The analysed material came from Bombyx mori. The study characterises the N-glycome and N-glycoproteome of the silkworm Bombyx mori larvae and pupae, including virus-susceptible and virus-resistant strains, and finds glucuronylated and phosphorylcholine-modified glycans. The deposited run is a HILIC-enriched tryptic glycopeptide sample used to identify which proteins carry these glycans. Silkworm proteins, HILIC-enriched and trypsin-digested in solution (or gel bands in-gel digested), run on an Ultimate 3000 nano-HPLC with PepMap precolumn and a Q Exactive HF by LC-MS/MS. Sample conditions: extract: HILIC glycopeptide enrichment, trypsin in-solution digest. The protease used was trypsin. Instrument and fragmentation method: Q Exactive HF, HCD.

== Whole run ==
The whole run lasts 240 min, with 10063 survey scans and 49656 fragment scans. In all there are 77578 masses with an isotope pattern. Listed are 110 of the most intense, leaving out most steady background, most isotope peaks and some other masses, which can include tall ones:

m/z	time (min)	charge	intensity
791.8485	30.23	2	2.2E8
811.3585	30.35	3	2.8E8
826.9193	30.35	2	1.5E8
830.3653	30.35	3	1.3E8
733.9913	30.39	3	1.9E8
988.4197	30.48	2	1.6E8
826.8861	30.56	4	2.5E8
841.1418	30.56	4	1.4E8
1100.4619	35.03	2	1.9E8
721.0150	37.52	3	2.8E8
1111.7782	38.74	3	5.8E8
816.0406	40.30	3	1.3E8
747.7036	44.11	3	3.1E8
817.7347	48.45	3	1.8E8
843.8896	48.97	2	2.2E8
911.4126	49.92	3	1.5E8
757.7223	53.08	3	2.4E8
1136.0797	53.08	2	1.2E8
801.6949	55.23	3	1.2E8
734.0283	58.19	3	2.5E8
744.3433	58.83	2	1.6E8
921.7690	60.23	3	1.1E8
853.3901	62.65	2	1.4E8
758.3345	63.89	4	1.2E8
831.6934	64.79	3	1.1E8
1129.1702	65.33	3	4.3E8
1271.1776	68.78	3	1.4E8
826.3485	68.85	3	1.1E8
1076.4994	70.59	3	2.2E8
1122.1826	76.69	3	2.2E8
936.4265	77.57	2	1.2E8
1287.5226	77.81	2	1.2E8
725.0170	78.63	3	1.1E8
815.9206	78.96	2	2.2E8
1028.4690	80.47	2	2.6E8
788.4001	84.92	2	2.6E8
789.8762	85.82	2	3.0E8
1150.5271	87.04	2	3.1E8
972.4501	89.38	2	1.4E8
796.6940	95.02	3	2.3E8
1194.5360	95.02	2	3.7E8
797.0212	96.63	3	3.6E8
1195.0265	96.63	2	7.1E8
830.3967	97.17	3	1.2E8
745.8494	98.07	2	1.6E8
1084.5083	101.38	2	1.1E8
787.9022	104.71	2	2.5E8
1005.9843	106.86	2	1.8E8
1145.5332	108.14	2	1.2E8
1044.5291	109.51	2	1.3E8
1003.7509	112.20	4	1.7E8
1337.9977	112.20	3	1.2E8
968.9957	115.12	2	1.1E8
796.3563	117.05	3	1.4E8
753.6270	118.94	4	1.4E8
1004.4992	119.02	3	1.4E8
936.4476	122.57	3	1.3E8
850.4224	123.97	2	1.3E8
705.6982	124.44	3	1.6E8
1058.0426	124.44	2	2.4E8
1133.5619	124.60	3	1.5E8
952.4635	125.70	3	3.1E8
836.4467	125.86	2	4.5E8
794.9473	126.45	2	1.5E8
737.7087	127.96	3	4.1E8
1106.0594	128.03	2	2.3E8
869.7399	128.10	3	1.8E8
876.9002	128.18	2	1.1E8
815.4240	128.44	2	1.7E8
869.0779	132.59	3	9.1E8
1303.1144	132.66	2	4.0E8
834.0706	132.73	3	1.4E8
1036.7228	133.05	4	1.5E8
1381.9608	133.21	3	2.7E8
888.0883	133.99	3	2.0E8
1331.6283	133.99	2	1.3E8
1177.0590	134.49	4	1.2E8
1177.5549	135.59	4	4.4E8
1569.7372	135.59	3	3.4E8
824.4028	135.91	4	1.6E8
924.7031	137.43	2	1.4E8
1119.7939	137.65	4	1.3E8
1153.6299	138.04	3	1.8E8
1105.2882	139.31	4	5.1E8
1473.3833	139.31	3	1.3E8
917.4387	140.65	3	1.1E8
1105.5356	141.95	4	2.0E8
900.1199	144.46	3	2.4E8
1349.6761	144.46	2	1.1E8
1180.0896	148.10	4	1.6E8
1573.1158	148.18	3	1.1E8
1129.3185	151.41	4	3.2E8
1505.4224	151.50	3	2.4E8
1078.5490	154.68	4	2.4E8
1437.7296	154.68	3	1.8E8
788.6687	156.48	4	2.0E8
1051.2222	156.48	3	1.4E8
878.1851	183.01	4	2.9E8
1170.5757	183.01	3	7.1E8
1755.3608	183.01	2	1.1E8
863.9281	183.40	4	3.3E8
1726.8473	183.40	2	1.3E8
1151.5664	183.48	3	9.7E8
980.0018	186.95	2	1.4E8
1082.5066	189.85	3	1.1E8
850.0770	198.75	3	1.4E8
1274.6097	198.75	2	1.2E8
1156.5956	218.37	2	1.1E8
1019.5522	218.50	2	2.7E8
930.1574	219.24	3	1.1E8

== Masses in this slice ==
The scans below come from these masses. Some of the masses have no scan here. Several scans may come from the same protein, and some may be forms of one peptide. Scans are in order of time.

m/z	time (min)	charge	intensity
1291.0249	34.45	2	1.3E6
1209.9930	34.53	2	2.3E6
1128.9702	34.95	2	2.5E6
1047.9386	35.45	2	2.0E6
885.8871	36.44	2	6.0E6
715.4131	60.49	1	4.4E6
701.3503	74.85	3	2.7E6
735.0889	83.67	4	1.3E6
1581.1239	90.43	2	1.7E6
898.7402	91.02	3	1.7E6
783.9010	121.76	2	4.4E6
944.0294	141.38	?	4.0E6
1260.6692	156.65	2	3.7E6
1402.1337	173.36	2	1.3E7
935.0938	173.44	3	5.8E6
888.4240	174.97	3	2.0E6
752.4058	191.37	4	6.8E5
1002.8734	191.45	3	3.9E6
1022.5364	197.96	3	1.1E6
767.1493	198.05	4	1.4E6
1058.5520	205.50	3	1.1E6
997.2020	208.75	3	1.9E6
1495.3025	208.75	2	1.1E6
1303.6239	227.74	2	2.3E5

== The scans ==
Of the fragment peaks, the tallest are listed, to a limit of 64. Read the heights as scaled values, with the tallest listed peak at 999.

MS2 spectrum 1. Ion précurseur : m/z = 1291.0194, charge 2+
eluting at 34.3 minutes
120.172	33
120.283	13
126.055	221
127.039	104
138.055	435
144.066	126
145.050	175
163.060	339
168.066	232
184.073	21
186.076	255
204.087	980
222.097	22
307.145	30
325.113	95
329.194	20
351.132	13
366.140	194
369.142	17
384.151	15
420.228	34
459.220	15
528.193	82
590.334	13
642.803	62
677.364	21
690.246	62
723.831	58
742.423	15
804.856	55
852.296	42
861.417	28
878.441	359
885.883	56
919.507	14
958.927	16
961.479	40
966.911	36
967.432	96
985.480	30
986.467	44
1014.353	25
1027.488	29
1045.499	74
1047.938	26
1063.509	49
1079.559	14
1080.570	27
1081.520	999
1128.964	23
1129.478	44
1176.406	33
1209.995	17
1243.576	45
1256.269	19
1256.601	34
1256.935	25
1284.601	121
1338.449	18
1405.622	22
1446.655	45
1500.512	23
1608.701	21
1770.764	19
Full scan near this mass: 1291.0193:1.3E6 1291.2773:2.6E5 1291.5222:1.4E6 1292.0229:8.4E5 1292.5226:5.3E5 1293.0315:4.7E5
Rank 1: N(HexNAc2Hex8)SSGIIC(cam)K (90%)
Source protein: Heparan-alpha-glucosaminide N-acetyltransferase (A0A8R2M444)
Peak annotations: 138.055 = oxonium HexNAc fragment | 144.066 = oxonium HexNAc fragment | 168.066 = oxonium HexNAc-2H2O | 184.073 = b2-H2O | 186.076 = oxonium HexNAc-H2O | 204.087 = oxonium HexNAc | 307.145 = y2 | 366.140 = oxonium HexHexNAc | 420.228 = y3 | 459.220 = b5 | 528.193 = oxonium Hex2HexNAc | 590.334 = y5 | 642.803 = Y2 2+ | 677.364 = y6 | 723.831 = Y3 2+ | 804.856 = Y4 2+ | 878.441 = Y0 | 885.883 = Y5 2+ | 1081.520 = Y1 | 1284.601 = Y2 | 1446.655 = Y3 | 1608.701 = Y4 | 1770.764 = Y5

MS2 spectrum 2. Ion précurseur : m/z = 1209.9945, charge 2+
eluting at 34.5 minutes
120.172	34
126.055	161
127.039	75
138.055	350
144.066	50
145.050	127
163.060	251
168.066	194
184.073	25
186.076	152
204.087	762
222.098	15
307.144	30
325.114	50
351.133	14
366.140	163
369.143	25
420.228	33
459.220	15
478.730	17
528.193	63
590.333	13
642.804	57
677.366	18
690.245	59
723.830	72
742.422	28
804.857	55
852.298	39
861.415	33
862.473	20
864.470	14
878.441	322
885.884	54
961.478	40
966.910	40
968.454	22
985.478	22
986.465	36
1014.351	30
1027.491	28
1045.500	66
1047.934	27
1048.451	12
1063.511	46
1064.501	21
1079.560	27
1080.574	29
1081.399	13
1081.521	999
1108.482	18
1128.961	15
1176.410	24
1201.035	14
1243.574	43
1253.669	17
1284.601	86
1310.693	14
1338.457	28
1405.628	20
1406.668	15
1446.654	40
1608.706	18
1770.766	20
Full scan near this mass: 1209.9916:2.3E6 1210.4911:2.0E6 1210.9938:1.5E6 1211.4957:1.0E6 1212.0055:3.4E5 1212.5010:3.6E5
Rank 1: N(HexNAc2Hex7)SSGIIC(cam)K (90%)
Source protein: Heparan-alpha-glucosaminide N-acetyltransferase (A0A8R2M444)
Peak annotations: 138.055 = oxonium HexNAc fragment | 144.066 = oxonium HexNAc fragment | 168.066 = oxonium HexNAc-2H2O | 184.073 = b2-H2O | 186.076 = oxonium HexNAc-H2O | 204.087 = oxonium HexNAc | 307.144 = y2 | 366.140 = oxonium HexHexNAc | 420.228 = y3 | 459.220 = b5 | 528.193 = oxonium Hex2HexNAc | 590.333 = y5 | 642.804 = Y2 2+ | 677.366 = y6 | 723.830 = Y3 2+ | 804.857 = Y4 2+ | 878.441 = Y0 | 885.884 = Y5 2+ | 1081.521 = Y1 | 1284.601 = Y2 | 1446.654 = Y3 | 1608.706 = Y4 | 1770.766 = Y5

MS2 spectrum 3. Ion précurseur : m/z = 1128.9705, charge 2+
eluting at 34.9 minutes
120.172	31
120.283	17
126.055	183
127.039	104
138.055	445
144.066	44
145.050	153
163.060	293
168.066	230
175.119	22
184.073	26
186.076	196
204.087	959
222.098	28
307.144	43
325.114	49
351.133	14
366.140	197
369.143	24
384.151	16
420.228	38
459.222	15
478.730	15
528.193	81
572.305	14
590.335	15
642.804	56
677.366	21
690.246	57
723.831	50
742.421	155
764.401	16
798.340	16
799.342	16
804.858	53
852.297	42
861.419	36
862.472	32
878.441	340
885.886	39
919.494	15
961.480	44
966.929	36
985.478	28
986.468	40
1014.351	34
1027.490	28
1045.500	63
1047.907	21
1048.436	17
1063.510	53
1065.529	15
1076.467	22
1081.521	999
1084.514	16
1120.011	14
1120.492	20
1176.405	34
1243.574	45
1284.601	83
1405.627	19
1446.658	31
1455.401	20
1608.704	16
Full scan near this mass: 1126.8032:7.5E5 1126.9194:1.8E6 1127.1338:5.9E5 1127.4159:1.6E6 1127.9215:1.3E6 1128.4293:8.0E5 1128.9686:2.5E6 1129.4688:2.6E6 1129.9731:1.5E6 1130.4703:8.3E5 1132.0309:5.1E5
Rank 1: NSSGIIC(cam)K carrying about 1378 Da of N-glycan of unsettled composition (90%)
Source protein: Heparan-alpha-glucosaminide N-acetyltransferase (A0A8R2M444)
Peak annotations: 138.055 = oxonium HexNAc fragment | 144.066 = oxonium HexNAc fragment | 168.066 = oxonium HexNAc-2H2O | 184.073 = b2-H2O | 186.076 = oxonium HexNAc-H2O | 204.087 = oxonium HexNAc | 307.144 = y2 | 366.140 = oxonium HexHexNAc | 420.228 = y3 | 459.222 = b5 | 528.193 = oxonium Hex2HexNAc | 572.305 = b6 | 590.335 = y5 | 642.804 = Y2 2+ | 677.366 = y6 | 723.831 = Y3 2+ | 764.401 = y7 | 804.858 = Y4 2+ | 878.441 = Y0 | 885.886 = Y5 2+ | 1081.521 = Y1 | 1284.601 = Y2 | 1446.658 = Y3 | 1608.704 = Y4

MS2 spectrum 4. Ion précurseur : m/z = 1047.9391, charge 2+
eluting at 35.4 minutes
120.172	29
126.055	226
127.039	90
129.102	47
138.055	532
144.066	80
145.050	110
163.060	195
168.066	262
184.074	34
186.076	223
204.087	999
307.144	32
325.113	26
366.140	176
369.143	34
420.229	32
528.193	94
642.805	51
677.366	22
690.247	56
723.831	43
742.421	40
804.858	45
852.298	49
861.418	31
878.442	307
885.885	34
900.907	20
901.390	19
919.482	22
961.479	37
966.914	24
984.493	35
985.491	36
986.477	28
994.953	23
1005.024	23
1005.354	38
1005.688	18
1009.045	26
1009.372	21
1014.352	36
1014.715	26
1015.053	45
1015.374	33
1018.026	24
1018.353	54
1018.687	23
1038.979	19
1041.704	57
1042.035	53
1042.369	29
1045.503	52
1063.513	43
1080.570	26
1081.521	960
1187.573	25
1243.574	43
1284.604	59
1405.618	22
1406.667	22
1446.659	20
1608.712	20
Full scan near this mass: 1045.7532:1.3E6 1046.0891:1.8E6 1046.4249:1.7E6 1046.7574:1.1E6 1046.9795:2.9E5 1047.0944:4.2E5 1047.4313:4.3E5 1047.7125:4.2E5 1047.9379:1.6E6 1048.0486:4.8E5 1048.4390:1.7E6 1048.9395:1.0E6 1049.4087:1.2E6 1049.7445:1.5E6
Rank 1: N(HexNAc2Hex5)SSGIIC(cam)K (90%)
Source protein: Heparan-alpha-glucosaminide N-acetyltransferase (A0A8R2M444)
Peak annotations: 129.102 = y1-H2O | 138.055 = oxonium HexNAc fragment | 144.066 = oxonium HexNAc fragment | 168.066 = oxonium HexNAc-2H2O | 184.074 = b2-H2O | 186.076 = oxonium HexNAc-H2O | 204.087 = oxonium HexNAc | 307.144 = y2 | 366.140 = oxonium HexHexNAc | 420.229 = y3 | 528.193 = oxonium Hex2HexNAc | 642.805 = Y2 2+ | 677.366 = y6 | 723.831 = Y3 2+ | 804.858 = Y4 2+ | 878.442 = Y0 | 885.885 = Y5 2+ | 1081.521 = Y1 | 1284.604 = Y2 | 1446.659 = Y3 | 1608.712 = Y4

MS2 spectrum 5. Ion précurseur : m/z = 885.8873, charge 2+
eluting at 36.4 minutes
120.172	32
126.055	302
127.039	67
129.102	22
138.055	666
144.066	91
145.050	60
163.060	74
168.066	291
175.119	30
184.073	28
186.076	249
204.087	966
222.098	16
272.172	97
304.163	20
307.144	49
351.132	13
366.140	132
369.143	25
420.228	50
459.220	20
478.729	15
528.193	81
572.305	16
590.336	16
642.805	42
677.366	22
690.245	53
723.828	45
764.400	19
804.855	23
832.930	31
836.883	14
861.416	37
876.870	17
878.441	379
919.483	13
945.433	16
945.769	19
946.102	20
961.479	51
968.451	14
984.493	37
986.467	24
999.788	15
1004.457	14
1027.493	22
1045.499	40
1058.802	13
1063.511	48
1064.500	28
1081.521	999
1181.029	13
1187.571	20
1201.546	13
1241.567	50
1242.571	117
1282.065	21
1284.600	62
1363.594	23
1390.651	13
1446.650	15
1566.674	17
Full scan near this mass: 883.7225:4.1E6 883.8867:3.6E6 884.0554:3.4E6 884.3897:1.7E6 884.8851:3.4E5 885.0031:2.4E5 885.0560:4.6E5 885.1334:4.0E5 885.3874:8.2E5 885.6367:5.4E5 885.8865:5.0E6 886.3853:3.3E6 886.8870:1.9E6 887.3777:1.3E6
Rank 1: N(HexNAc2Hex3)SSGIIC(cam)K (90%)
Source protein: Heparan-alpha-glucosaminide N-acetyltransferase (A0A8R2M444)
Peak annotations: 129.102 = y1-H2O | 138.055 = oxonium HexNAc fragment | 144.066 = oxonium HexNAc fragment | 168.066 = oxonium HexNAc-2H2O | 184.073 = b2-H2O | 186.076 = oxonium HexNAc-H2O | 204.087 = oxonium HexNAc | 307.144 = y2 | 366.140 = oxonium HexHexNAc | 420.228 = y3 | 459.220 = b5 | 528.193 = oxonium Hex2HexNAc | 572.305 = b6 | 590.336 = y5 | 642.805 = Y2 2+ | 677.366 = y6 | 723.828 = Y3 2+ | 764.400 = y7 | 804.855 = Y4 2+ | 878.441 = Y0 | 1081.521 = Y1 | 1284.600 = Y2 | 1446.650 = Y3

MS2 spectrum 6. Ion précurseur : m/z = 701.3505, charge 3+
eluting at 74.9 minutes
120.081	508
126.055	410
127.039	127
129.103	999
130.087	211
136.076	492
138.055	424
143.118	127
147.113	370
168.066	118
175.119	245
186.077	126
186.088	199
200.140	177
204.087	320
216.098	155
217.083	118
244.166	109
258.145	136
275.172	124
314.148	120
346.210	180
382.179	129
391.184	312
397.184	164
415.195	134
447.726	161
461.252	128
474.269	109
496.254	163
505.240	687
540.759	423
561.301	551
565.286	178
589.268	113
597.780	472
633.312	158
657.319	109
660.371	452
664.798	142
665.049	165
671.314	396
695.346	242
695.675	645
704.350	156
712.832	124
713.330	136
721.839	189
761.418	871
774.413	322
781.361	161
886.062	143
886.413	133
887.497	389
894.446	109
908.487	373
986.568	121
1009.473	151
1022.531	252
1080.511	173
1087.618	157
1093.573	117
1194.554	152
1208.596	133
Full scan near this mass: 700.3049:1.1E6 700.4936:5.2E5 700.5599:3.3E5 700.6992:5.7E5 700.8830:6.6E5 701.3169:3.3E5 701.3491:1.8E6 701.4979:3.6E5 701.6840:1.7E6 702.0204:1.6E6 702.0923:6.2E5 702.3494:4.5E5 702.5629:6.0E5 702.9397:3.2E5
Rank 1: KGGQGHSELDANFTVSQAQK (99%)
Source protein: ATP-binding cassette sub-family F member 1 (101746856, A0A8R2ANH0)
Peak annotations: 120.081 = imm F | 129.103 = y1-H2O | 130.087 = y1-NH3 | 147.113 = y1 | 186.088 = internal GQ | 216.098 = internal SQ | 217.083 = internal SE | 258.145 = y2-NH3 | 275.172 = y2 | 346.210 = y3 | 382.179 = b8-H2O 2+ | 391.184 = b8 2+ | 415.195 = internal SQAQ | 447.726 = b9 2+ | 474.269 = y4 | 505.240 = b10 2+ | 540.759 = b11 2+ | 561.301 = y5 | 565.286 = b6 | 589.268 = b12-NH3 2+ | 597.780 = b12 2+ | 660.371 = y6 | 671.314 = b13 2+ | 695.346 = parent-H2O 3+ | 695.675 = parent-NH3 3+ | 712.832 = b14-H2O 2+ | 713.330 = b14-NH3 2+ | 721.839 = b14 2+ | 761.418 = y7 | 781.361 = b8 | 894.446 = b9 | 908.487 = y8 | 1009.473 = b10 | 1022.531 = y9 | 1080.511 = b11 | 1093.573 = y10 | 1194.554 = b12 | 1208.596 = y11

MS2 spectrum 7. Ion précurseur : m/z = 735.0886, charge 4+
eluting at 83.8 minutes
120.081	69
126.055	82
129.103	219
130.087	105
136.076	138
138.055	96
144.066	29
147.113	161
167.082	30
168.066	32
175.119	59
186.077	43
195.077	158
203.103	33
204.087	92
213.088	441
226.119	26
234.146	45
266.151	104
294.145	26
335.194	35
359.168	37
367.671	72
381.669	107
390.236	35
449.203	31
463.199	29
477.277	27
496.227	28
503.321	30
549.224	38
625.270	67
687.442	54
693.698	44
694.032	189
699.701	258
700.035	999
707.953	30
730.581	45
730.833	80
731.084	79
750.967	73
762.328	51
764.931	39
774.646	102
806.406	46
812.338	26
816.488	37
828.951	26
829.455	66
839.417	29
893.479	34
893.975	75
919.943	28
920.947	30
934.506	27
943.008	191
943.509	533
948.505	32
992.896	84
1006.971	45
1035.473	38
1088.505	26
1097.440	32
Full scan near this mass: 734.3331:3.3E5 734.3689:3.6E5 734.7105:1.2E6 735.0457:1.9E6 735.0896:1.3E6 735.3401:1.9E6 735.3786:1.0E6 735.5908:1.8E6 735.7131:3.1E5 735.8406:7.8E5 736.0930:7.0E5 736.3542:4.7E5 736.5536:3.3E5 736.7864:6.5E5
Rank 1: SRDHEHYGDSGHNTEFDHEAILGSVK (99%)
Source protein: Reticulocalbin-3 (A0A8R2LT92)
Peak annotations: 120.081 = imm F | 129.103 = y1-H2O | 130.087 = y1-NH3 | 136.076 = imm Y | 147.113 = y1 | 359.168 = b3 | 381.669 = b6 2+ | 390.236 = y4 | 463.199 = b7 2+ | 477.277 = y9 2+ | 496.227 = b4 | 503.321 = y5 | 549.224 = b9 2+ | 625.270 = b5 | 687.442 = y7 | 707.953 = b18 3+ | 730.581 = parent-H2O 4+ | 730.833 = parent-NH3 4+ | 731.084 = parent-NH3 4+ isotope | 750.967 = b19 3+ | 762.328 = b6 | 774.646 = b20 3+ | 812.338 = b21 3+ | 816.488 = y8 | 920.947 = y17 2+ | 992.896 = b17 2+ | 1006.971 = y19 2+ | 1088.505 = y20 2+ | 1097.440 = b9

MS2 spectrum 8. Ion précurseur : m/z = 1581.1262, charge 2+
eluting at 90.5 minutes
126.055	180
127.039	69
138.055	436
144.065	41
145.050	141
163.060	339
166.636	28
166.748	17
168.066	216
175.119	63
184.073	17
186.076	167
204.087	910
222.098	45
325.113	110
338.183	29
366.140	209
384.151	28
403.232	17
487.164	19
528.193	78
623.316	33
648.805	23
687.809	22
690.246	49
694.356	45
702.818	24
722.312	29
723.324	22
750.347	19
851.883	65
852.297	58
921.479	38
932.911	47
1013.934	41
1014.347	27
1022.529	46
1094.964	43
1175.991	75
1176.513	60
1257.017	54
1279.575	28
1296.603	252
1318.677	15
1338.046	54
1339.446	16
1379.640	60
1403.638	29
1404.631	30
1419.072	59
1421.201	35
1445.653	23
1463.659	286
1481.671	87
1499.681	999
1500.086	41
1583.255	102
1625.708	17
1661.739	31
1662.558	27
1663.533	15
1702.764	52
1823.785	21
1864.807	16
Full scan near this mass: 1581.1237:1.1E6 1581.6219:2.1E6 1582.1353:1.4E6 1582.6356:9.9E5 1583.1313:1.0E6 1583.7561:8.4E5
Rank 1: N(HexNAc2Hex9)C(cam)TGGIAGYIDR (90%)
Source protein: Heparan-alpha-glucosaminide N-acetyltransferase (A0A8R2M444)
Peak annotations: 138.055 = oxonium HexNAc fragment | 144.065 = oxonium HexNAc fragment | 168.066 = oxonium HexNAc-2H2O | 175.119 = y1 | 186.076 = oxonium HexNAc-H2O | 204.087 = oxonium HexNAc | 366.140 = oxonium HexHexNAc | 403.232 = y3 | 528.193 = oxonium Hex2HexNAc | 623.316 = y5 | 648.805 = Y0 2+ | 694.356 = y6 | 750.347 = Y1 2+ | 851.883 = Y2 2+ | 921.479 = y9 | 932.911 = Y3 2+ | 1013.934 = Y4 2+ | 1022.529 = y10 | 1094.964 = Y5 2+ | 1296.603 = Y0 | 1499.681 = Y1 | 1702.764 = Y2 | 1864.807 = Y3

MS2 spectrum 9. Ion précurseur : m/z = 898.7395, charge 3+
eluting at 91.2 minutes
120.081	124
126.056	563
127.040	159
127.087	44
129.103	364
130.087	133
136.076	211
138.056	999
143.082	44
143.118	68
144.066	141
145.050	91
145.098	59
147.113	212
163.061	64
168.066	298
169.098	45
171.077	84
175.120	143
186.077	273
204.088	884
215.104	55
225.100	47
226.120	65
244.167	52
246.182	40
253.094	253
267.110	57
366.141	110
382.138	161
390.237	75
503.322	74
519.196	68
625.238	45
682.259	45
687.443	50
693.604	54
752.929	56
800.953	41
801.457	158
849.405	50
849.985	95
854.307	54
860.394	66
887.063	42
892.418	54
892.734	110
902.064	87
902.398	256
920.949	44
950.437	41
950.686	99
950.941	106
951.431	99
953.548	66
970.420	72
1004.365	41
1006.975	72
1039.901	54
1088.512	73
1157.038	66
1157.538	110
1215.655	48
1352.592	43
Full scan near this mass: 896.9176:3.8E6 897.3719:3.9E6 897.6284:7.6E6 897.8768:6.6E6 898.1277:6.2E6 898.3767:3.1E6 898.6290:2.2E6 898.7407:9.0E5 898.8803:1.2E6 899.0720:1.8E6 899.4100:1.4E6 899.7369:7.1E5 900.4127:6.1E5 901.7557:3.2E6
Relative to scan 7, this peptide measures about 243.13 Da lighter. Recurring here: that scan's y1, y4, y5, y7, y17 2+, y19 2+ and y20 2+. Shifted by that mass: that scan's b4 to 253.094 (b2 here), b5 to 382.138 (b3 here), b6 to 519.196 (b4 here), b9 to 854.307 (b7 here).
Rank 1: DHEHYGDSGHNTEFDHEAILGSVK (99%)
Source protein: Reticulocalbin-3 (A0A8R2LT92)
Peak annotations: 120.081 = imm F | 129.103 = y1-H2O | 130.087 = y1-NH3 | 136.076 = imm Y | 147.113 = y1 | 225.100 = a2 | 246.182 = y2 | 253.094 = b2 | 382.138 = b3 | 390.237 = y4 | 503.322 = y5 | 519.196 = b4 | 625.238 = b11 2+ | 682.259 = b5 | 687.443 = y7 | 854.307 = b7 | 860.394 = y23 3+ | 892.734 = parent-H2O 3+ | 920.949 = y17 2+ | 953.548 = y9 | 1006.975 = y19 2+ | 1039.901 = b18 2+ | 1088.512 = y20 2+ | 1157.038 = y21 2+ | 1157.538 = y21 2+ isotope

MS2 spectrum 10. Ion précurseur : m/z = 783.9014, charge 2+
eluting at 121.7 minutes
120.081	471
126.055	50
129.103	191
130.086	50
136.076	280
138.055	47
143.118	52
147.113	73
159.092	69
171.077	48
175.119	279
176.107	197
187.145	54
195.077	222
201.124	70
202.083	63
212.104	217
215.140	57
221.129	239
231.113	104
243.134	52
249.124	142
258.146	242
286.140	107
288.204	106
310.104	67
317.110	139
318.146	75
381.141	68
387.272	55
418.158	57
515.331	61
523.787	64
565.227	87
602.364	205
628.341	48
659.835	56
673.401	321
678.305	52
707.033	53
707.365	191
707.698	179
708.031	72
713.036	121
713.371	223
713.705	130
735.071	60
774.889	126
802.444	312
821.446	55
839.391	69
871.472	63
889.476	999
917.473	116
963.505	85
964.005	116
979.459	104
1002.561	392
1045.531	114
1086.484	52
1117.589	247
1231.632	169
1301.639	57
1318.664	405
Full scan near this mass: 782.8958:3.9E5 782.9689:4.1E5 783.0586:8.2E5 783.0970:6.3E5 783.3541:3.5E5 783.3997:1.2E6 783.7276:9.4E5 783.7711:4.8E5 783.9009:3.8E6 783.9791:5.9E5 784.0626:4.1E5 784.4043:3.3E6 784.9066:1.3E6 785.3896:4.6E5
Rank 1: FTSNDLSEASQVLR (99%)
Source protein: N-acetylneuraminate lyase (A0A8R2AK68)
Peak annotations: 120.081 = imm F | 175.119 = y1 | 201.124 = internal LS | 202.083 = internal SN | 221.129 = a2 | 231.113 = b2-H2O | 249.124 = b2 | 288.204 = y2 | 317.110 = internal SND | 318.146 = b3-H2O | 387.272 = y3 | 418.158 = internal TSND | 515.331 = y4 | 565.227 = b5 | 602.364 = y5 | 659.835 = y12 2+ | 673.401 = y6 | 678.305 = b6 | 774.889 = parent-H2O 2+ | 802.444 = y7 | 871.472 = y8-H2O | 889.476 = y8 | 1002.561 = y9 | 1117.589 = y10 | 1231.632 = y11 | 1301.639 = y12-NH3 | 1318.664 = y12

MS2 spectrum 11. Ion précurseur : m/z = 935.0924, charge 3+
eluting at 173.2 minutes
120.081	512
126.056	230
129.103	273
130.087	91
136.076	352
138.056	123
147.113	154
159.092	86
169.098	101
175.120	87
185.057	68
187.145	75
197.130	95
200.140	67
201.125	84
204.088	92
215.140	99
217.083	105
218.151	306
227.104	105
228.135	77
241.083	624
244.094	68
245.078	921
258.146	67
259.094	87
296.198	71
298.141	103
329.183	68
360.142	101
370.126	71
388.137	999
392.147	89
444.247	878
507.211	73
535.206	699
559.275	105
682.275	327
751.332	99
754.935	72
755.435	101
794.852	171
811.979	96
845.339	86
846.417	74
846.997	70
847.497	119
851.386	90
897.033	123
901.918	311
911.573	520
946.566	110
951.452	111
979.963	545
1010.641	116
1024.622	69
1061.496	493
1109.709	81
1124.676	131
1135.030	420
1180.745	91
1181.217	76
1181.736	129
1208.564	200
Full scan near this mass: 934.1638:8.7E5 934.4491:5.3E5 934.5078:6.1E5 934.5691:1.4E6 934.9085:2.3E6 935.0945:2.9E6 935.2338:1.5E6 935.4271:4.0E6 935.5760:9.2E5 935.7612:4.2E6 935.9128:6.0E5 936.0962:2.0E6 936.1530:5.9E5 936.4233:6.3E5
Rank 1: (ac)-TDEFFYGVTLSSSHQSETWDPEAK (99%)
Source protein: Nucleoplasmin isoform 2 (692956, Q2F5N9)
Peak annotations: 120.081 = imm F | 129.103 = y1-H2O | 130.087 = y1-NH3 | 136.076 = imm Y | 147.113 = y1 | 159.092 = imm W | 187.145 = internal TL-CO | 197.130 = internal TL-H2O | 200.140 = y2-H2O | 201.125 = y2-NH3 | 215.140 = internal TL | 217.083 = internal SE | 218.151 = y2 | 227.104 = internal PE | 241.083 = b2-H2O | 245.078 = internal DE | 258.146 = internal GVT | 259.094 = b2 | 298.141 = internal PEA | 329.183 = y3-H2O | 360.142 = a3 | 370.126 = b3-H2O | 388.137 = b3 | 392.147 = internal DEF | 444.247 = y4 | 507.211 = a4 | 535.206 = b4 | 559.275 = y5 | 682.275 = b5 | 751.332 = y13 2+ | 794.852 = y14 2+ | 845.339 = b6 | 851.386 = y15 2+ | 901.918 = y16 2+ | 951.452 = y17 2+ | 979.963 = y18 2+ | 1061.496 = y19 2+ | 1135.030 = y20 2+ | 1208.564 = y21 2+

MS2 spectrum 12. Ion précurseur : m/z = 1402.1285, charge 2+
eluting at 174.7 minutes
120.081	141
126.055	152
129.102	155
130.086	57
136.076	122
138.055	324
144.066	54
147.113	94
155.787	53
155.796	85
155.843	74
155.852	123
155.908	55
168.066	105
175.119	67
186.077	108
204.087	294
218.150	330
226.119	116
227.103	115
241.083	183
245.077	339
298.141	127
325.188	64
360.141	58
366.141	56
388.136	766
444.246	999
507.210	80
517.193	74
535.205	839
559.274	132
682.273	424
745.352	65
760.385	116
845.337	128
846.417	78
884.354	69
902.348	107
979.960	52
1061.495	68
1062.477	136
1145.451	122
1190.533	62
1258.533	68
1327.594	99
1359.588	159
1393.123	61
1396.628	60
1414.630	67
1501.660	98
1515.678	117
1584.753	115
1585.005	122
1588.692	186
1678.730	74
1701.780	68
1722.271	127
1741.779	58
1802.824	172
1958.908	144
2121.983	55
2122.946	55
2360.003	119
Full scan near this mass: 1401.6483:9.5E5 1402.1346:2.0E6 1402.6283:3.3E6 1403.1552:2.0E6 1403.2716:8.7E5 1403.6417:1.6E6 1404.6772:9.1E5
Same neutral mass as scan 11, at another charge, but 2 min later. Shared peaks include that scan's b5, b6, y1, y2, y4, y5, y18 2+ and y19 2+.
Rank 1: (ac)-TDEFFYGVTLSSSHQSETWDPEAK (99%)
Source protein: Nucleoplasmin isoform 2 (692956, Q2F5N9)
Peak annotations: 120.081 = imm F | 129.102 = y1-H2O | 130.086 = y1-NH3 | 136.076 = imm Y | 144.066 = b1 | 147.113 = y1 | 218.150 = y2 | 227.103 = internal PE | 241.083 = b2-H2O | 245.077 = internal DE | 298.141 = internal PEA | 360.141 = a3 | 388.136 = b3 | 444.246 = y4 | 507.210 = a4 | 517.193 = b4-H2O | 535.205 = b4 | 559.274 = y5 | 682.273 = b5 | 745.352 = y6 | 845.337 = b6 | 884.354 = b7-H2O | 979.960 = y18 2+ | 1061.495 = y19 2+ | 1062.477 = y9 | 1190.533 = y10 | 1327.594 = y11 | 1393.123 = parent-H2O 2+ | 1396.628 = y12-H2O | 1414.630 = y12 | 1501.660 = y13 | 1588.692 = y14 | 1701.780 = y15 | 1741.779 = b15 | 1802.824 = y16 | 1958.908 = y18 | 2121.983 = y19 | 2360.003 = b20

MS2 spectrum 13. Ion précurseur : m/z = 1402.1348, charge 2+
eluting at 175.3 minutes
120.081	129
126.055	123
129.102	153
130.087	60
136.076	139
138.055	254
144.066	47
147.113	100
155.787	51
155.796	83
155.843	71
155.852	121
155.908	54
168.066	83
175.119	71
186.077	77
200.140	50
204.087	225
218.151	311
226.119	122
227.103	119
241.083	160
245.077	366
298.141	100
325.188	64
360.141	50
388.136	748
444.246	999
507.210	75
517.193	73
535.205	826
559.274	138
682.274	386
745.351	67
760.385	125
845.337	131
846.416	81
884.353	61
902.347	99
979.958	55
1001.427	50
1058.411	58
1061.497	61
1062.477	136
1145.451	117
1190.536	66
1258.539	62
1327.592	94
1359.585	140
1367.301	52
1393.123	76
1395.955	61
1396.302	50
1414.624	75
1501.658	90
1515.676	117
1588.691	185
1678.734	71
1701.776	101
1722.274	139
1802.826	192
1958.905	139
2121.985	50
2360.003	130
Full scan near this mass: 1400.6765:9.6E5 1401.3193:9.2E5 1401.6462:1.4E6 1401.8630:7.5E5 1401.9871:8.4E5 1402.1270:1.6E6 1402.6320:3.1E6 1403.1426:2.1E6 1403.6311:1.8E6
The same neutral mass as scan 11, at another charge, but 2 min later. Recurring here: scan 11's b5, b6, y1, y2, y4, y5, y18 2+ and y19 2+.
Rank 1: (ac)-TDEFFYGVTLSSSHQSETWDPEAK (99%)
Source protein: Nucleoplasmin isoform 2 (692956, Q2F5N9)
Peak annotations: 120.081 = imm F | 129.102 = y1-H2O | 130.087 = y1-NH3 | 136.076 = imm Y | 144.066 = b1 | 147.113 = y1 | 200.140 = y2-H2O | 218.151 = y2 | 227.103 = internal PE | 241.083 = b2-H2O | 245.077 = internal DE | 298.141 = internal PEA | 360.141 = a3 | 388.136 = b3 | 444.246 = y4 | 507.210 = a4 | 517.193 = b4-H2O | 535.205 = b4 | 559.274 = y5 | 682.274 = b5 | 745.351 = y6 | 845.337 = b6 | 884.353 = b7-H2O | 979.958 = y18 2+ | 1001.427 = b8 | 1061.497 = y19 2+ | 1062.477 = y9 | 1190.536 = y10 | 1327.592 = y11 | 1393.123 = parent-H2O 2+ | 1414.624 = y12 | 1501.658 = y13 | 1588.691 = y14 | 1701.776 = y15 | 1802.826 = y16 | 1958.905 = y18 | 2121.985 = y19 | 2360.003 = b20

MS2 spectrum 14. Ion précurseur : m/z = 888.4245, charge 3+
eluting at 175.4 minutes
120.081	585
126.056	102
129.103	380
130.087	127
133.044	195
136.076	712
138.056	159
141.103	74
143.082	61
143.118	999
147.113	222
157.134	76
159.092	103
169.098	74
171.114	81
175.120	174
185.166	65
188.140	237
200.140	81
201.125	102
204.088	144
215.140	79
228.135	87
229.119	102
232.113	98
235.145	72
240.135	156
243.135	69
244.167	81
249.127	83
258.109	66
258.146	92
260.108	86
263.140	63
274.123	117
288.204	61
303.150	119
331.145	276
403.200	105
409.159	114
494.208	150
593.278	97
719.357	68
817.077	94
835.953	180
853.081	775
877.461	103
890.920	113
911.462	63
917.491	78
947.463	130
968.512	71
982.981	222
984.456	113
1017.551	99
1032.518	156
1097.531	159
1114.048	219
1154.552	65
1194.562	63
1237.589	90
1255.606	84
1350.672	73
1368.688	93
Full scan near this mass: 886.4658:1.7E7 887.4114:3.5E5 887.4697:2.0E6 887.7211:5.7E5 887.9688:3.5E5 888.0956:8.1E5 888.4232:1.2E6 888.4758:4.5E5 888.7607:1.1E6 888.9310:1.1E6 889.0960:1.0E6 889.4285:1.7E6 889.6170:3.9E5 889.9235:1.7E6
Rank 1: (cam)-IADDVKDSMNQSLPDLSPSTDTEK (30%); else LTPKKESSEDDESSDEEQKPQQK as its M+1 isotope (10%); else anything else (60%)
Different peptides fit this precursor.
Source protein: Sodium/hydrogen exchanger 9B2-like (A0A8R2C7P9), if the peptide is right
Peak annotations (top candidate): 129.103 = y1-H2O | 130.087 = y1-NH3 | 143.118 = a1 | 147.113 = y1 | 171.114 = b1 | 258.146 = y2-H2O | 593.278 = y5 | 1194.562 = b22 2+

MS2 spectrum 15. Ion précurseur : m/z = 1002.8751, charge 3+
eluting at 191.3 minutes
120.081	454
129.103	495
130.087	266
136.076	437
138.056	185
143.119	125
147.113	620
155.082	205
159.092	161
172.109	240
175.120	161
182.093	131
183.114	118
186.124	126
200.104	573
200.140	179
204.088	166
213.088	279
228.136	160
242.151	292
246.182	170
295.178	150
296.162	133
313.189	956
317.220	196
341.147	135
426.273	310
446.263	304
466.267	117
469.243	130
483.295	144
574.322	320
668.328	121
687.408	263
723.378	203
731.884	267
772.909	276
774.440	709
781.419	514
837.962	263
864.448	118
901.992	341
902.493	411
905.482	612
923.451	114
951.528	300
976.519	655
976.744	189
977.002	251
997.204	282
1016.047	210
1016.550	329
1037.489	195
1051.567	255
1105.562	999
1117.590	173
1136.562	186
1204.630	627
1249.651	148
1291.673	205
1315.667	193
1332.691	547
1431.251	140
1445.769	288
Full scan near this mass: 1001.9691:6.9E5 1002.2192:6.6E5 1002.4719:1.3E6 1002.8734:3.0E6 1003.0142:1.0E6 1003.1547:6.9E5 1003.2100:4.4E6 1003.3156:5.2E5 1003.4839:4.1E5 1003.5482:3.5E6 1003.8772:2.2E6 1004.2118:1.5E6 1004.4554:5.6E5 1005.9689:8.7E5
Rank 1: QALLGPDAKPDELNVIQVEAMSLQEAVK (99%)
Source protein: Nucleoplasmin isoform 2 (692956, Q2F5N9)
Peak annotations: 129.103 = y1-H2O | 130.087 = y1-NH3 | 147.113 = y1 | 155.082 = internal GP | 172.109 = a2 | 182.093 = b2-H2O | 200.104 = b2 | 200.140 = internal AK | 213.088 = internal PD | 228.136 = internal LN | 242.151 = internal IQ | 246.182 = y2 | 295.178 = b3-H2O | 296.162 = b3-NH3 | 313.189 = b3 | 317.220 = y3 | 341.147 = internal GPDA | 426.273 = b4 | 446.263 = y4 | 466.267 = b5-NH3 | 483.295 = b5 | 574.322 = y5 | 668.328 = internal PDELNV | 687.408 = y6 | 731.884 = b14 2+ | 772.909 = b15-NH3 2+ | 774.440 = y7 | 781.419 = b15 2+ | 837.962 = b16 2+ | 901.992 = b17 2+ | 902.493 = b17 2+ isotope | 905.482 = y8 | 951.528 = b18 2+ | 976.519 = y9 | 997.204 = parent-NH3 3+ | 1016.047 = b19 2+ | 1016.550 = b19 2+ isotope | 1051.567 = b20 2+ | 1105.562 = y10 | 1204.630 = y11 | 1315.667 = y12-NH3 | 1332.691 = y12 | 1431.251 = y27-NH3 2+ | 1445.769 = y13

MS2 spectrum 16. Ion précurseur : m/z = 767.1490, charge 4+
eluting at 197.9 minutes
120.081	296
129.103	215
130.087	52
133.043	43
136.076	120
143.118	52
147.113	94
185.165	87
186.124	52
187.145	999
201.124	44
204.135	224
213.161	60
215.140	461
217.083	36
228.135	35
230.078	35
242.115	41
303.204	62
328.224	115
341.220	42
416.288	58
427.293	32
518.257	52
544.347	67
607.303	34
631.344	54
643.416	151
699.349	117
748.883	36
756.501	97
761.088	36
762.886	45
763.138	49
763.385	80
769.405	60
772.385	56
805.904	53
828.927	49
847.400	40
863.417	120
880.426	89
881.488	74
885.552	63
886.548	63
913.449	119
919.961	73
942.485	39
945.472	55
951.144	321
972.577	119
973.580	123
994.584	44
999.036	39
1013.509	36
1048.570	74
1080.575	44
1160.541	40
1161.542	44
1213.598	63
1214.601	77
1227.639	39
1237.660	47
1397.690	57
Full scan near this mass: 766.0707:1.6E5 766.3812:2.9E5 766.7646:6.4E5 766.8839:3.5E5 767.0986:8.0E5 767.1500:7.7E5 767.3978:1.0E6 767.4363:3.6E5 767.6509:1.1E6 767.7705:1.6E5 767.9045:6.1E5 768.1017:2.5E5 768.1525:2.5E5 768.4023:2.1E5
Rank 1: TLLVVSHDQSFLDNVC(cam)NEIIHLDQQK (99%)
Source protein: ATP-binding cassette sub-family F member 1 (101746856, A0A8R2ANH0)
Peak annotations: 120.081 = imm F | 129.103 = y1-H2O | 130.087 = y1-NH3 | 133.043 = imm C(cam) | 147.113 = y1 | 185.165 = internal LV-CO | 187.145 = a2 | 213.161 = internal LV | 215.140 = b2 | 230.078 = internal DN | 328.224 = b3 | 427.293 = b4 | 518.257 = y4 | 631.344 = y5 | 699.349 = y11 2+ | 748.883 = y12 2+ | 762.886 = parent-NH3 4+ | 763.138 = parent-NH3 4+ isotope | 763.385 = parent-NH3 4+ 2nd isotope | 805.904 = y13 2+ | 847.400 = y21 3+ | 863.417 = y14 2+ | 880.426 = y22 3+ | 881.488 = y7 | 913.449 = y23 3+ | 919.961 = y15 2+ | 951.144 = y24 3+ | 1080.575 = b10 | 1227.639 = b11 | 1237.660 = y10 | 1397.690 = y11

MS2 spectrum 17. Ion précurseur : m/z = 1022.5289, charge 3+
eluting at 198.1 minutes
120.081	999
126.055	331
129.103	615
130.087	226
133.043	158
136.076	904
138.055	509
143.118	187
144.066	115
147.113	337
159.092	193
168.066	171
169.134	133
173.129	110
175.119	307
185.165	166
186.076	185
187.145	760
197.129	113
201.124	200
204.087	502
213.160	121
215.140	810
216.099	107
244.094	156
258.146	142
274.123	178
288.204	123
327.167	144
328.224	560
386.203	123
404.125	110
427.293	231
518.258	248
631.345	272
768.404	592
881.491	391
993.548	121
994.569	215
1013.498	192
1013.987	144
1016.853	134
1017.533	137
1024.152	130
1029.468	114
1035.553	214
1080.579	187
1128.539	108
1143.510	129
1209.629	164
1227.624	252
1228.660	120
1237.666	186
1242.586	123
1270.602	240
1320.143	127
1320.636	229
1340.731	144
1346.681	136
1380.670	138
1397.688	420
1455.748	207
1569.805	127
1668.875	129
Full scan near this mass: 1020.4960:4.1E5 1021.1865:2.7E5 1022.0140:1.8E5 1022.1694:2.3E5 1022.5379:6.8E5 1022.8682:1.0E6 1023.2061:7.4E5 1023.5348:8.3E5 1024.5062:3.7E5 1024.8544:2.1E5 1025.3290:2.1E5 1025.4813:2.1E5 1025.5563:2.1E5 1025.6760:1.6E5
Same neutral mass as scan 16, at another charge and at about the same time. Shared peaks include that scan's b10, b11, y1, y4, y5, y7, y10 and y11.
Rank 1: TLLVVSHDQSFLDNVC(cam)NEIIHLDQQK (99%)
Source protein: ATP-binding cassette sub-family F member 1 (101746856, A0A8R2ANH0)
Peak annotations: 120.081 = imm F | 129.103 = y1-H2O | 130.087 = y1-NH3 | 133.043 = imm C(cam) | 147.113 = y1 | 185.165 = internal LV-CO | 187.145 = a2 | 197.129 = b2-H2O | 213.160 = internal LV | 215.140 = b2 | 216.099 = internal QS | 244.094 = internal DQ | 258.146 = y2-NH3 | 328.224 = b3 | 386.203 = y3-NH3 | 404.125 = internal C(cam)NE | 427.293 = b4 | 518.258 = y4 | 631.345 = y5 | 768.404 = y6 | 881.491 = y7 | 993.548 = b9 | 994.569 = y8 | 1016.853 = parent-NH3 3+ | 1080.579 = b10 | 1209.629 = b11-H2O | 1227.624 = b11 | 1237.666 = y10 | 1270.602 = y21 2+ | 1320.143 = y22 2+ | 1320.636 = y22 2+ isotope | 1340.731 = b12 | 1380.670 = y11-NH3 | 1397.688 = y11 | 1455.748 = b13 | 1569.805 = b14 | 1668.875 = b15

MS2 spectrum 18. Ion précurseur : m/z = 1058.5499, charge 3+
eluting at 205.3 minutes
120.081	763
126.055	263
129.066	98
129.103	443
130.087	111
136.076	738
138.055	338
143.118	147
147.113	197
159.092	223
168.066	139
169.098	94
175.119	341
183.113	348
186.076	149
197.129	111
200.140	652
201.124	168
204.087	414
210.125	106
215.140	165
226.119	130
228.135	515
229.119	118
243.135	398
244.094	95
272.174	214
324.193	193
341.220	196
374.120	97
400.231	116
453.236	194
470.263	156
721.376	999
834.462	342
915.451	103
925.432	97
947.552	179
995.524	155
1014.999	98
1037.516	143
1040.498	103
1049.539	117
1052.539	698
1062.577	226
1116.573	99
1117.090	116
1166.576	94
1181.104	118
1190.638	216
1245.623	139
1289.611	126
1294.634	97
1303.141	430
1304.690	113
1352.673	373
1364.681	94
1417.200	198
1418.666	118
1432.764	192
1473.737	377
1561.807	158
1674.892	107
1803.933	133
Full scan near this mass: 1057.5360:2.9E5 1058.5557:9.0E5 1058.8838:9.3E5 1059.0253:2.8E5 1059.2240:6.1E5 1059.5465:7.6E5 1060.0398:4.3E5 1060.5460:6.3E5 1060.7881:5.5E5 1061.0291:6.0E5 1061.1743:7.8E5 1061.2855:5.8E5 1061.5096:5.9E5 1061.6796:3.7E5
Rank 1: QVLEVDEELESVELEELQDILPSHQPR (99%)
Source protein: Glia maturation factor beta (100101176, Q1HPS3)
Peak annotations: 175.119 = y1 | 200.140 = a2 | 201.124 = internal EV-CO | 210.125 = b2-H2O | 215.140 = internal LE-CO | 226.119 = internal QP | 228.135 = b2 | 229.119 = internal EV | 243.135 = internal LE | 244.094 = internal QD | 272.174 = y2 | 324.193 = b3-NH3 | 341.220 = b3 | 374.120 = internal DEE | 400.231 = y3 | 453.236 = b4-NH3 | 470.263 = b4 | 721.376 = y6 | 834.462 = y7 | 947.552 = y8 | 995.524 = y17 2+ | 1037.516 = b9-H2O | 1052.539 = parent-H2O 3+ | 1062.577 = y9 | 1116.573 = y19 2+ | 1166.576 = b10-H2O | 1181.104 = y20 2+ | 1190.638 = y10 | 1245.623 = y21 2+ | 1294.634 = y22-NH3 2+ | 1303.141 = y22 2+ | 1352.673 = y23 2+ | 1417.200 = y24 2+ | 1432.764 = y12 | 1473.737 = y25 2+ | 1561.807 = y13 | 1674.892 = y14 | 1803.933 = y15

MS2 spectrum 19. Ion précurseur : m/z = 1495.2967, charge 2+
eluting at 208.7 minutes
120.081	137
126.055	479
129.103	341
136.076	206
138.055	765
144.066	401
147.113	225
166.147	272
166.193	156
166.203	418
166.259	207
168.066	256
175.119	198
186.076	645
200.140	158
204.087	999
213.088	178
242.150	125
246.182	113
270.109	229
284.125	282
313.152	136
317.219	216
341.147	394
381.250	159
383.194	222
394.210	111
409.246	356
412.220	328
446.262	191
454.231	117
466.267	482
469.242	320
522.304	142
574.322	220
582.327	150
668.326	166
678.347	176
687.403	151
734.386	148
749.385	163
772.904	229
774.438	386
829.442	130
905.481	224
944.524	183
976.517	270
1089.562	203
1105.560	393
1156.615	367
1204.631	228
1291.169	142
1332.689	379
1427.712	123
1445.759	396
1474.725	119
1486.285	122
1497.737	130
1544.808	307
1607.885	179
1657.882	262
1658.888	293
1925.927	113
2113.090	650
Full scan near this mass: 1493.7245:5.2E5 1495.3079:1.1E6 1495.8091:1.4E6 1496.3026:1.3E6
Relative to scan 15, this peptide measures about 17.02 Da lighter. Recurring here: that scan's y6, y7, y8, y9, y10, y11, y12 and y13. Moved by the same mass, divided by the ion's charge: that scan's b4 to 409.246, b5 to 466.267, b15 2+ to 772.904, b16 2+ to 829.442.
Rank 1: (pyro)-QALLGPDAKPDELNVIQVEAMSLQEAVK (99%)
Source protein: Nucleoplasmin isoform 2 (692956, Q2F5N9)
Peak annotations: 129.103 = y1-H2O | 147.113 = y1 | 200.140 = internal AK | 213.088 = internal PD | 242.150 = internal IQ | 246.182 = y2 | 270.109 = internal GPD | 284.125 = internal PDA | 317.219 = y3 | 341.147 = internal GPDA | 381.250 = a4 | 383.194 = internal LGPD | 409.246 = b4 | 412.220 = internal PDAK | 446.262 = y4 | 466.267 = b5 | 574.322 = y5 | 668.326 = internal PDELNV | 678.347 = b7 | 687.403 = y6 | 749.385 = b8 | 772.904 = b15 2+ | 774.438 = y7 | 829.442 = b16 2+ | 905.481 = y8 | 976.517 = y9 | 1089.562 = b11 | 1105.560 = y10 | 1156.615 = y21 2+ | 1204.631 = y11 | 1291.169 = y24 2+ | 1332.689 = y12 | 1427.712 = b14-H2O | 1445.759 = y13 | 1486.285 = parent-H2O 2+ | 1544.808 = b15 | 1657.882 = b16 | 1658.888 = y15 | 2113.090 = y19

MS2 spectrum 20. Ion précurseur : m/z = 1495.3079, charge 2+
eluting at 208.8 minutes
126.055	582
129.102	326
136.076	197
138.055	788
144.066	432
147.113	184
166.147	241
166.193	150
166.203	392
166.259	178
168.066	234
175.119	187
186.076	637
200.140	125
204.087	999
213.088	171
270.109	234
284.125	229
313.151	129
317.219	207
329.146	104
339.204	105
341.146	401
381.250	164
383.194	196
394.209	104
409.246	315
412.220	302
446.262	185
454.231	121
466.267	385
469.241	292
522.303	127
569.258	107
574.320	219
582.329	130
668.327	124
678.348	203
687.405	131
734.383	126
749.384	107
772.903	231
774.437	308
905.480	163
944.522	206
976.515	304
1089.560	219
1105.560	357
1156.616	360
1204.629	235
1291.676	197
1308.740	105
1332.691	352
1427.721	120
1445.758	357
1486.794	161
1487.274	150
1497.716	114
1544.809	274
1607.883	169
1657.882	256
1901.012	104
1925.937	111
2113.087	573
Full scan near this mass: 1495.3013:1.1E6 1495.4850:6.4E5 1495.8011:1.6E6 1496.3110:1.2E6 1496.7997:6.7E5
Same precursor as scan 19 and at about the same time. Recurring here: that scan's y8, y9, y10, y11, y12, y13, y19 and y21 2+.
Rank 1: (pyro)-QALLGPDAKPDELNVIQVEAMSLQEAVK (99%)
Source protein: Nucleoplasmin isoform 2 (692956, Q2F5N9)
Peak annotations: 129.102 = y1-H2O | 147.113 = y1 | 270.109 = internal GPD | 284.125 = internal PDA | 317.219 = y3 | 329.146 = internal QEA | 341.146 = internal GPDA | 381.250 = a4 | 383.194 = internal LGPD | 409.246 = b4 | 412.220 = internal PDAK | 446.262 = y4 | 466.267 = b5 | 569.258 = internal PDELN | 574.320 = y5 | 668.327 = internal PDELNV | 678.348 = b7 | 687.405 = y6 | 749.384 = b8 | 772.903 = b15 2+ | 774.437 = y7 | 905.480 = y8 | 976.515 = y9 | 1089.560 = b11 | 1105.560 = y10 | 1156.616 = y21 2+ | 1204.629 = y11 | 1332.691 = y12 | 1427.721 = b14-H2O | 1445.758 = y13 | 1544.809 = b15 | 1657.882 = b16 | 1901.012 = y17 | 2113.087 = y19

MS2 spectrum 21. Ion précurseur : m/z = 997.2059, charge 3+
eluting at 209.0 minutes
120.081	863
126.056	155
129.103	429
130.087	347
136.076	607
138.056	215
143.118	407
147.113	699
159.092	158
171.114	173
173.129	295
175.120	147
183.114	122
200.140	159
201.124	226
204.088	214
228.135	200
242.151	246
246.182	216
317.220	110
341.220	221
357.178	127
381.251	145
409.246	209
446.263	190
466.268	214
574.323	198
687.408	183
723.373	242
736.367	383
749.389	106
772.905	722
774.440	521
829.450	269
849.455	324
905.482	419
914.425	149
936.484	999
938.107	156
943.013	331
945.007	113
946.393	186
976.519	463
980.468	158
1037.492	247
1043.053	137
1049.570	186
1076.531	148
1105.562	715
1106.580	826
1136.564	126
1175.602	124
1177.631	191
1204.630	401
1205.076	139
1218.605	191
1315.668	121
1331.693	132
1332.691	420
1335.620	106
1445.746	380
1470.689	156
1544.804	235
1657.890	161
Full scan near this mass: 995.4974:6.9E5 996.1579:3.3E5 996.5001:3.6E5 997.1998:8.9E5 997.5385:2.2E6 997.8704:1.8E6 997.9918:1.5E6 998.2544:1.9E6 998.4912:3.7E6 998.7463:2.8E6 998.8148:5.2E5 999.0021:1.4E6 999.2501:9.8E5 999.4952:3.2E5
Same neutral mass as scan 20, at another charge and at about the same time. The peaks in common include scan 20's y5, y6, y7, y8, y9, y10, y11 and y12.
Rank 1: (pyro)-QALLGPDAKPDELNVIQVEAMSLQEAVK (99%)
Source protein: Nucleoplasmin isoform 2 (692956, Q2F5N9)
Peak annotations: 129.103 = y1-H2O | 130.087 = y1-NH3 | 147.113 = y1 | 173.129 = internal SL-CO | 183.114 = internal SL-H2O | 200.140 = internal AK | 201.124 = internal SL | 228.135 = internal LN | 242.151 = internal IQ | 246.182 = y2 | 317.220 = y3 | 357.178 = internal ELN | 381.251 = a4 | 409.246 = b4 | 446.263 = y4 | 466.268 = b5 | 574.323 = y5 | 687.408 = y6 | 723.373 = b14 2+ | 749.389 = b8 | 772.905 = b15 2+ | 774.440 = y7 | 829.450 = b16 2+ | 905.482 = y8 | 943.013 = b18 2+ | 976.519 = y9 | 1043.053 = b20 2+ | 1105.562 = y10 | 1204.630 = y11 | 1218.605 = b12 | 1315.668 = y12-NH3 | 1331.693 = b13 | 1332.691 = y12 | 1445.746 = b14 | 1544.804 = b15 | 1657.890 = b16
Likely interfering peptide: GILGYTEDQVVSSDFIGDSHSSIFDAAAGISLNDNFVK/4 at m/z 997.99, with 171.114 = b2 | 341.220 = b4 | 736.367 = y6 | 849.455 = y7 | 936.484 = y8 | 1049.570 = y9 | 1076.531 = b10 | 1175.602 = b11 | 1177.631 = y11

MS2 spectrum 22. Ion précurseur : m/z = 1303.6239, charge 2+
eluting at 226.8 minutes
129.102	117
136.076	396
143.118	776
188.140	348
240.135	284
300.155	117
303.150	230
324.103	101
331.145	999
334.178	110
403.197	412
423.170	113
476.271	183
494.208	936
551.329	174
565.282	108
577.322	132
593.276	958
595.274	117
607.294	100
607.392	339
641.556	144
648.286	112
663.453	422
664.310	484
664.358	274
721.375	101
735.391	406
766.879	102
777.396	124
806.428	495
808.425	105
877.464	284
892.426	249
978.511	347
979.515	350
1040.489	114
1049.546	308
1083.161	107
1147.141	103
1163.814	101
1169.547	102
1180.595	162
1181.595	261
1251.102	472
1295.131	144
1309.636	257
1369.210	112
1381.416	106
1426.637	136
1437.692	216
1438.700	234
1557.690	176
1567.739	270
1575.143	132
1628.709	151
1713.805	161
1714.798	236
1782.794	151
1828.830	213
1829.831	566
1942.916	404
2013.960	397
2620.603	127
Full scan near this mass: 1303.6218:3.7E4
Rank 1: LC(cam)YVALDFEQEMQTAAASTSLEK as its M+1 isotope (90%)
Source protein: Actin, muscle-type A2 (P07837)
Peak annotations: 129.102 = y1-H2O | 136.076 = imm Y | 476.271 = y4 | 577.322 = y5 | 607.294 = b5 | 664.358 = y6 | 735.391 = y7 | 806.428 = y8 | 877.464 = y9 | 978.511 = y10 | 979.515 = y10 isotope | 1782.794 = b15-NH3

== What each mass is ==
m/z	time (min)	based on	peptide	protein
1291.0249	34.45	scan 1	N(HexNAc2Hex8)SSGIIC(cam)K	Heparan-alpha-glucosaminide N-acetyltransferase (A0A8R2M444)
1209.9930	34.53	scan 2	N(HexNAc2Hex7)SSGIIC(cam)K	Heparan-alpha-glucosaminide N-acetyltransferase (A0A8R2M444)
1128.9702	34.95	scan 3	NSSGIIC(cam)K carrying about 1378 Da of N-glycan of unsettled composition	Heparan-alpha-glucosaminide N-acetyltransferase (A0A8R2M444)
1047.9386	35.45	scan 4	N(HexNAc2Hex5)SSGIIC(cam)K	Heparan-alpha-glucosaminide N-acetyltransferase (A0A8R2M444)
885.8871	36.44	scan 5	N(HexNAc2Hex3)SSGIIC(cam)K	Heparan-alpha-glucosaminide N-acetyltransferase (A0A8R2M444)
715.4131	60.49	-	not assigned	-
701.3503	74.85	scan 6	KGGQGHSELDANFTVSQAQK	ATP-binding cassette sub-family F member 1 (A0A8R2ANH0)
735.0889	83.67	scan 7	SRDHEHYGDSGHNTEFDHEAILGSVK	Reticulocalbin-3 (A0A8R2LT92)
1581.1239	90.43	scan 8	N(HexNAc2Hex9)C(cam)TGGIAGYIDR	Heparan-alpha-glucosaminide N-acetyltransferase (A0A8R2M444)
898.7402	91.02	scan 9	DHEHYGDSGHNTEFDHEAILGSVK	Reticulocalbin-3 (A0A8R2LT92)
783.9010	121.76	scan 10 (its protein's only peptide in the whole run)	FTSNDLSEASQVLR	N-acetylneuraminate lyase (A0A8R2AK68) (rests on one peptide)
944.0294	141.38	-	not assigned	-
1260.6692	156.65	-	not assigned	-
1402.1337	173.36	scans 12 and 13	(ac)-TDEFFYGVTLSSSHQSETWDPEAK	Nucleoplasmin isoform 2 (Q2F5N9)
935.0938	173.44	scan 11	(ac)-TDEFFYGVTLSSSHQSETWDPEAK	Nucleoplasmin isoform 2 (Q2F5N9)
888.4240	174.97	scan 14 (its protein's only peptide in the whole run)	(cam)-IADDVKDSMNQSLPDLSPSTDTEK (only a guess)	Sodium/hydrogen exchanger 9B2-like (A0A8R2C7P9), if the peptide is right (rests on one peptide)
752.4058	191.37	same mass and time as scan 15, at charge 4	QALLGPDAKPDELNVIQVEAMSLQEAVK	Nucleoplasmin isoform 2 (Q2F5N9)
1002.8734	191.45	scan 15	QALLGPDAKPDELNVIQVEAMSLQEAVK	Nucleoplasmin isoform 2 (Q2F5N9)
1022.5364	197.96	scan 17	TLLVVSHDQSFLDNVC(cam)NEIIHLDQQK	ATP-binding cassette sub-family F member 1 (A0A8R2ANH0)
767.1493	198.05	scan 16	TLLVVSHDQSFLDNVC(cam)NEIIHLDQQK	ATP-binding cassette sub-family F member 1 (A0A8R2ANH0)
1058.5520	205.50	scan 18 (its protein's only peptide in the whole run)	QVLEVDEELESVELEELQDILPSHQPR	Glia maturation factor beta (Q1HPS3) (rests on one peptide)
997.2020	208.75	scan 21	(pyro)-QALLGPDAKPDELNVIQVEAMSLQEAVK	Nucleoplasmin isoform 2 (Q2F5N9)
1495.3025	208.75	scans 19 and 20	(pyro)-QALLGPDAKPDELNVIQVEAMSLQEAVK	Nucleoplasmin isoform 2 (Q2F5N9)
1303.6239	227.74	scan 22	LC(cam)YVALDFEQEMQTAAASTSLEK as its M+1 isotope	Actin, muscle-type A2 (P07837)

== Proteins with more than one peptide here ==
- Scans 1, 2, 3, 4, 5 and 8: 2 peptides of Heparan-alpha-glucosaminide N-acetyltransferase (A0A8R2M444). These scans cover residues 75-82 and 371-382 of its 571 residues.
- Scans 6, 16 and 17: 2 peptides of ATP-binding cassette sub-family F member 1 (101746856, A0A8R2ANH0). These scans cover residues 323-342 and 552-577 of its 906 residues.
- Scans 7 and 9: 2 peptides of Reticulocalbin-3 (A0A8R2LT92). These scans cover residues 44-69 of its 330 residues.
- Scans 11, 12, 13, 15, 19, 20 and 21: 2 peptides of Nucleoplasmin isoform 2 (692956, Q2F5N9). These scans cover residues 2-25 and 38-65 of its 187 residues.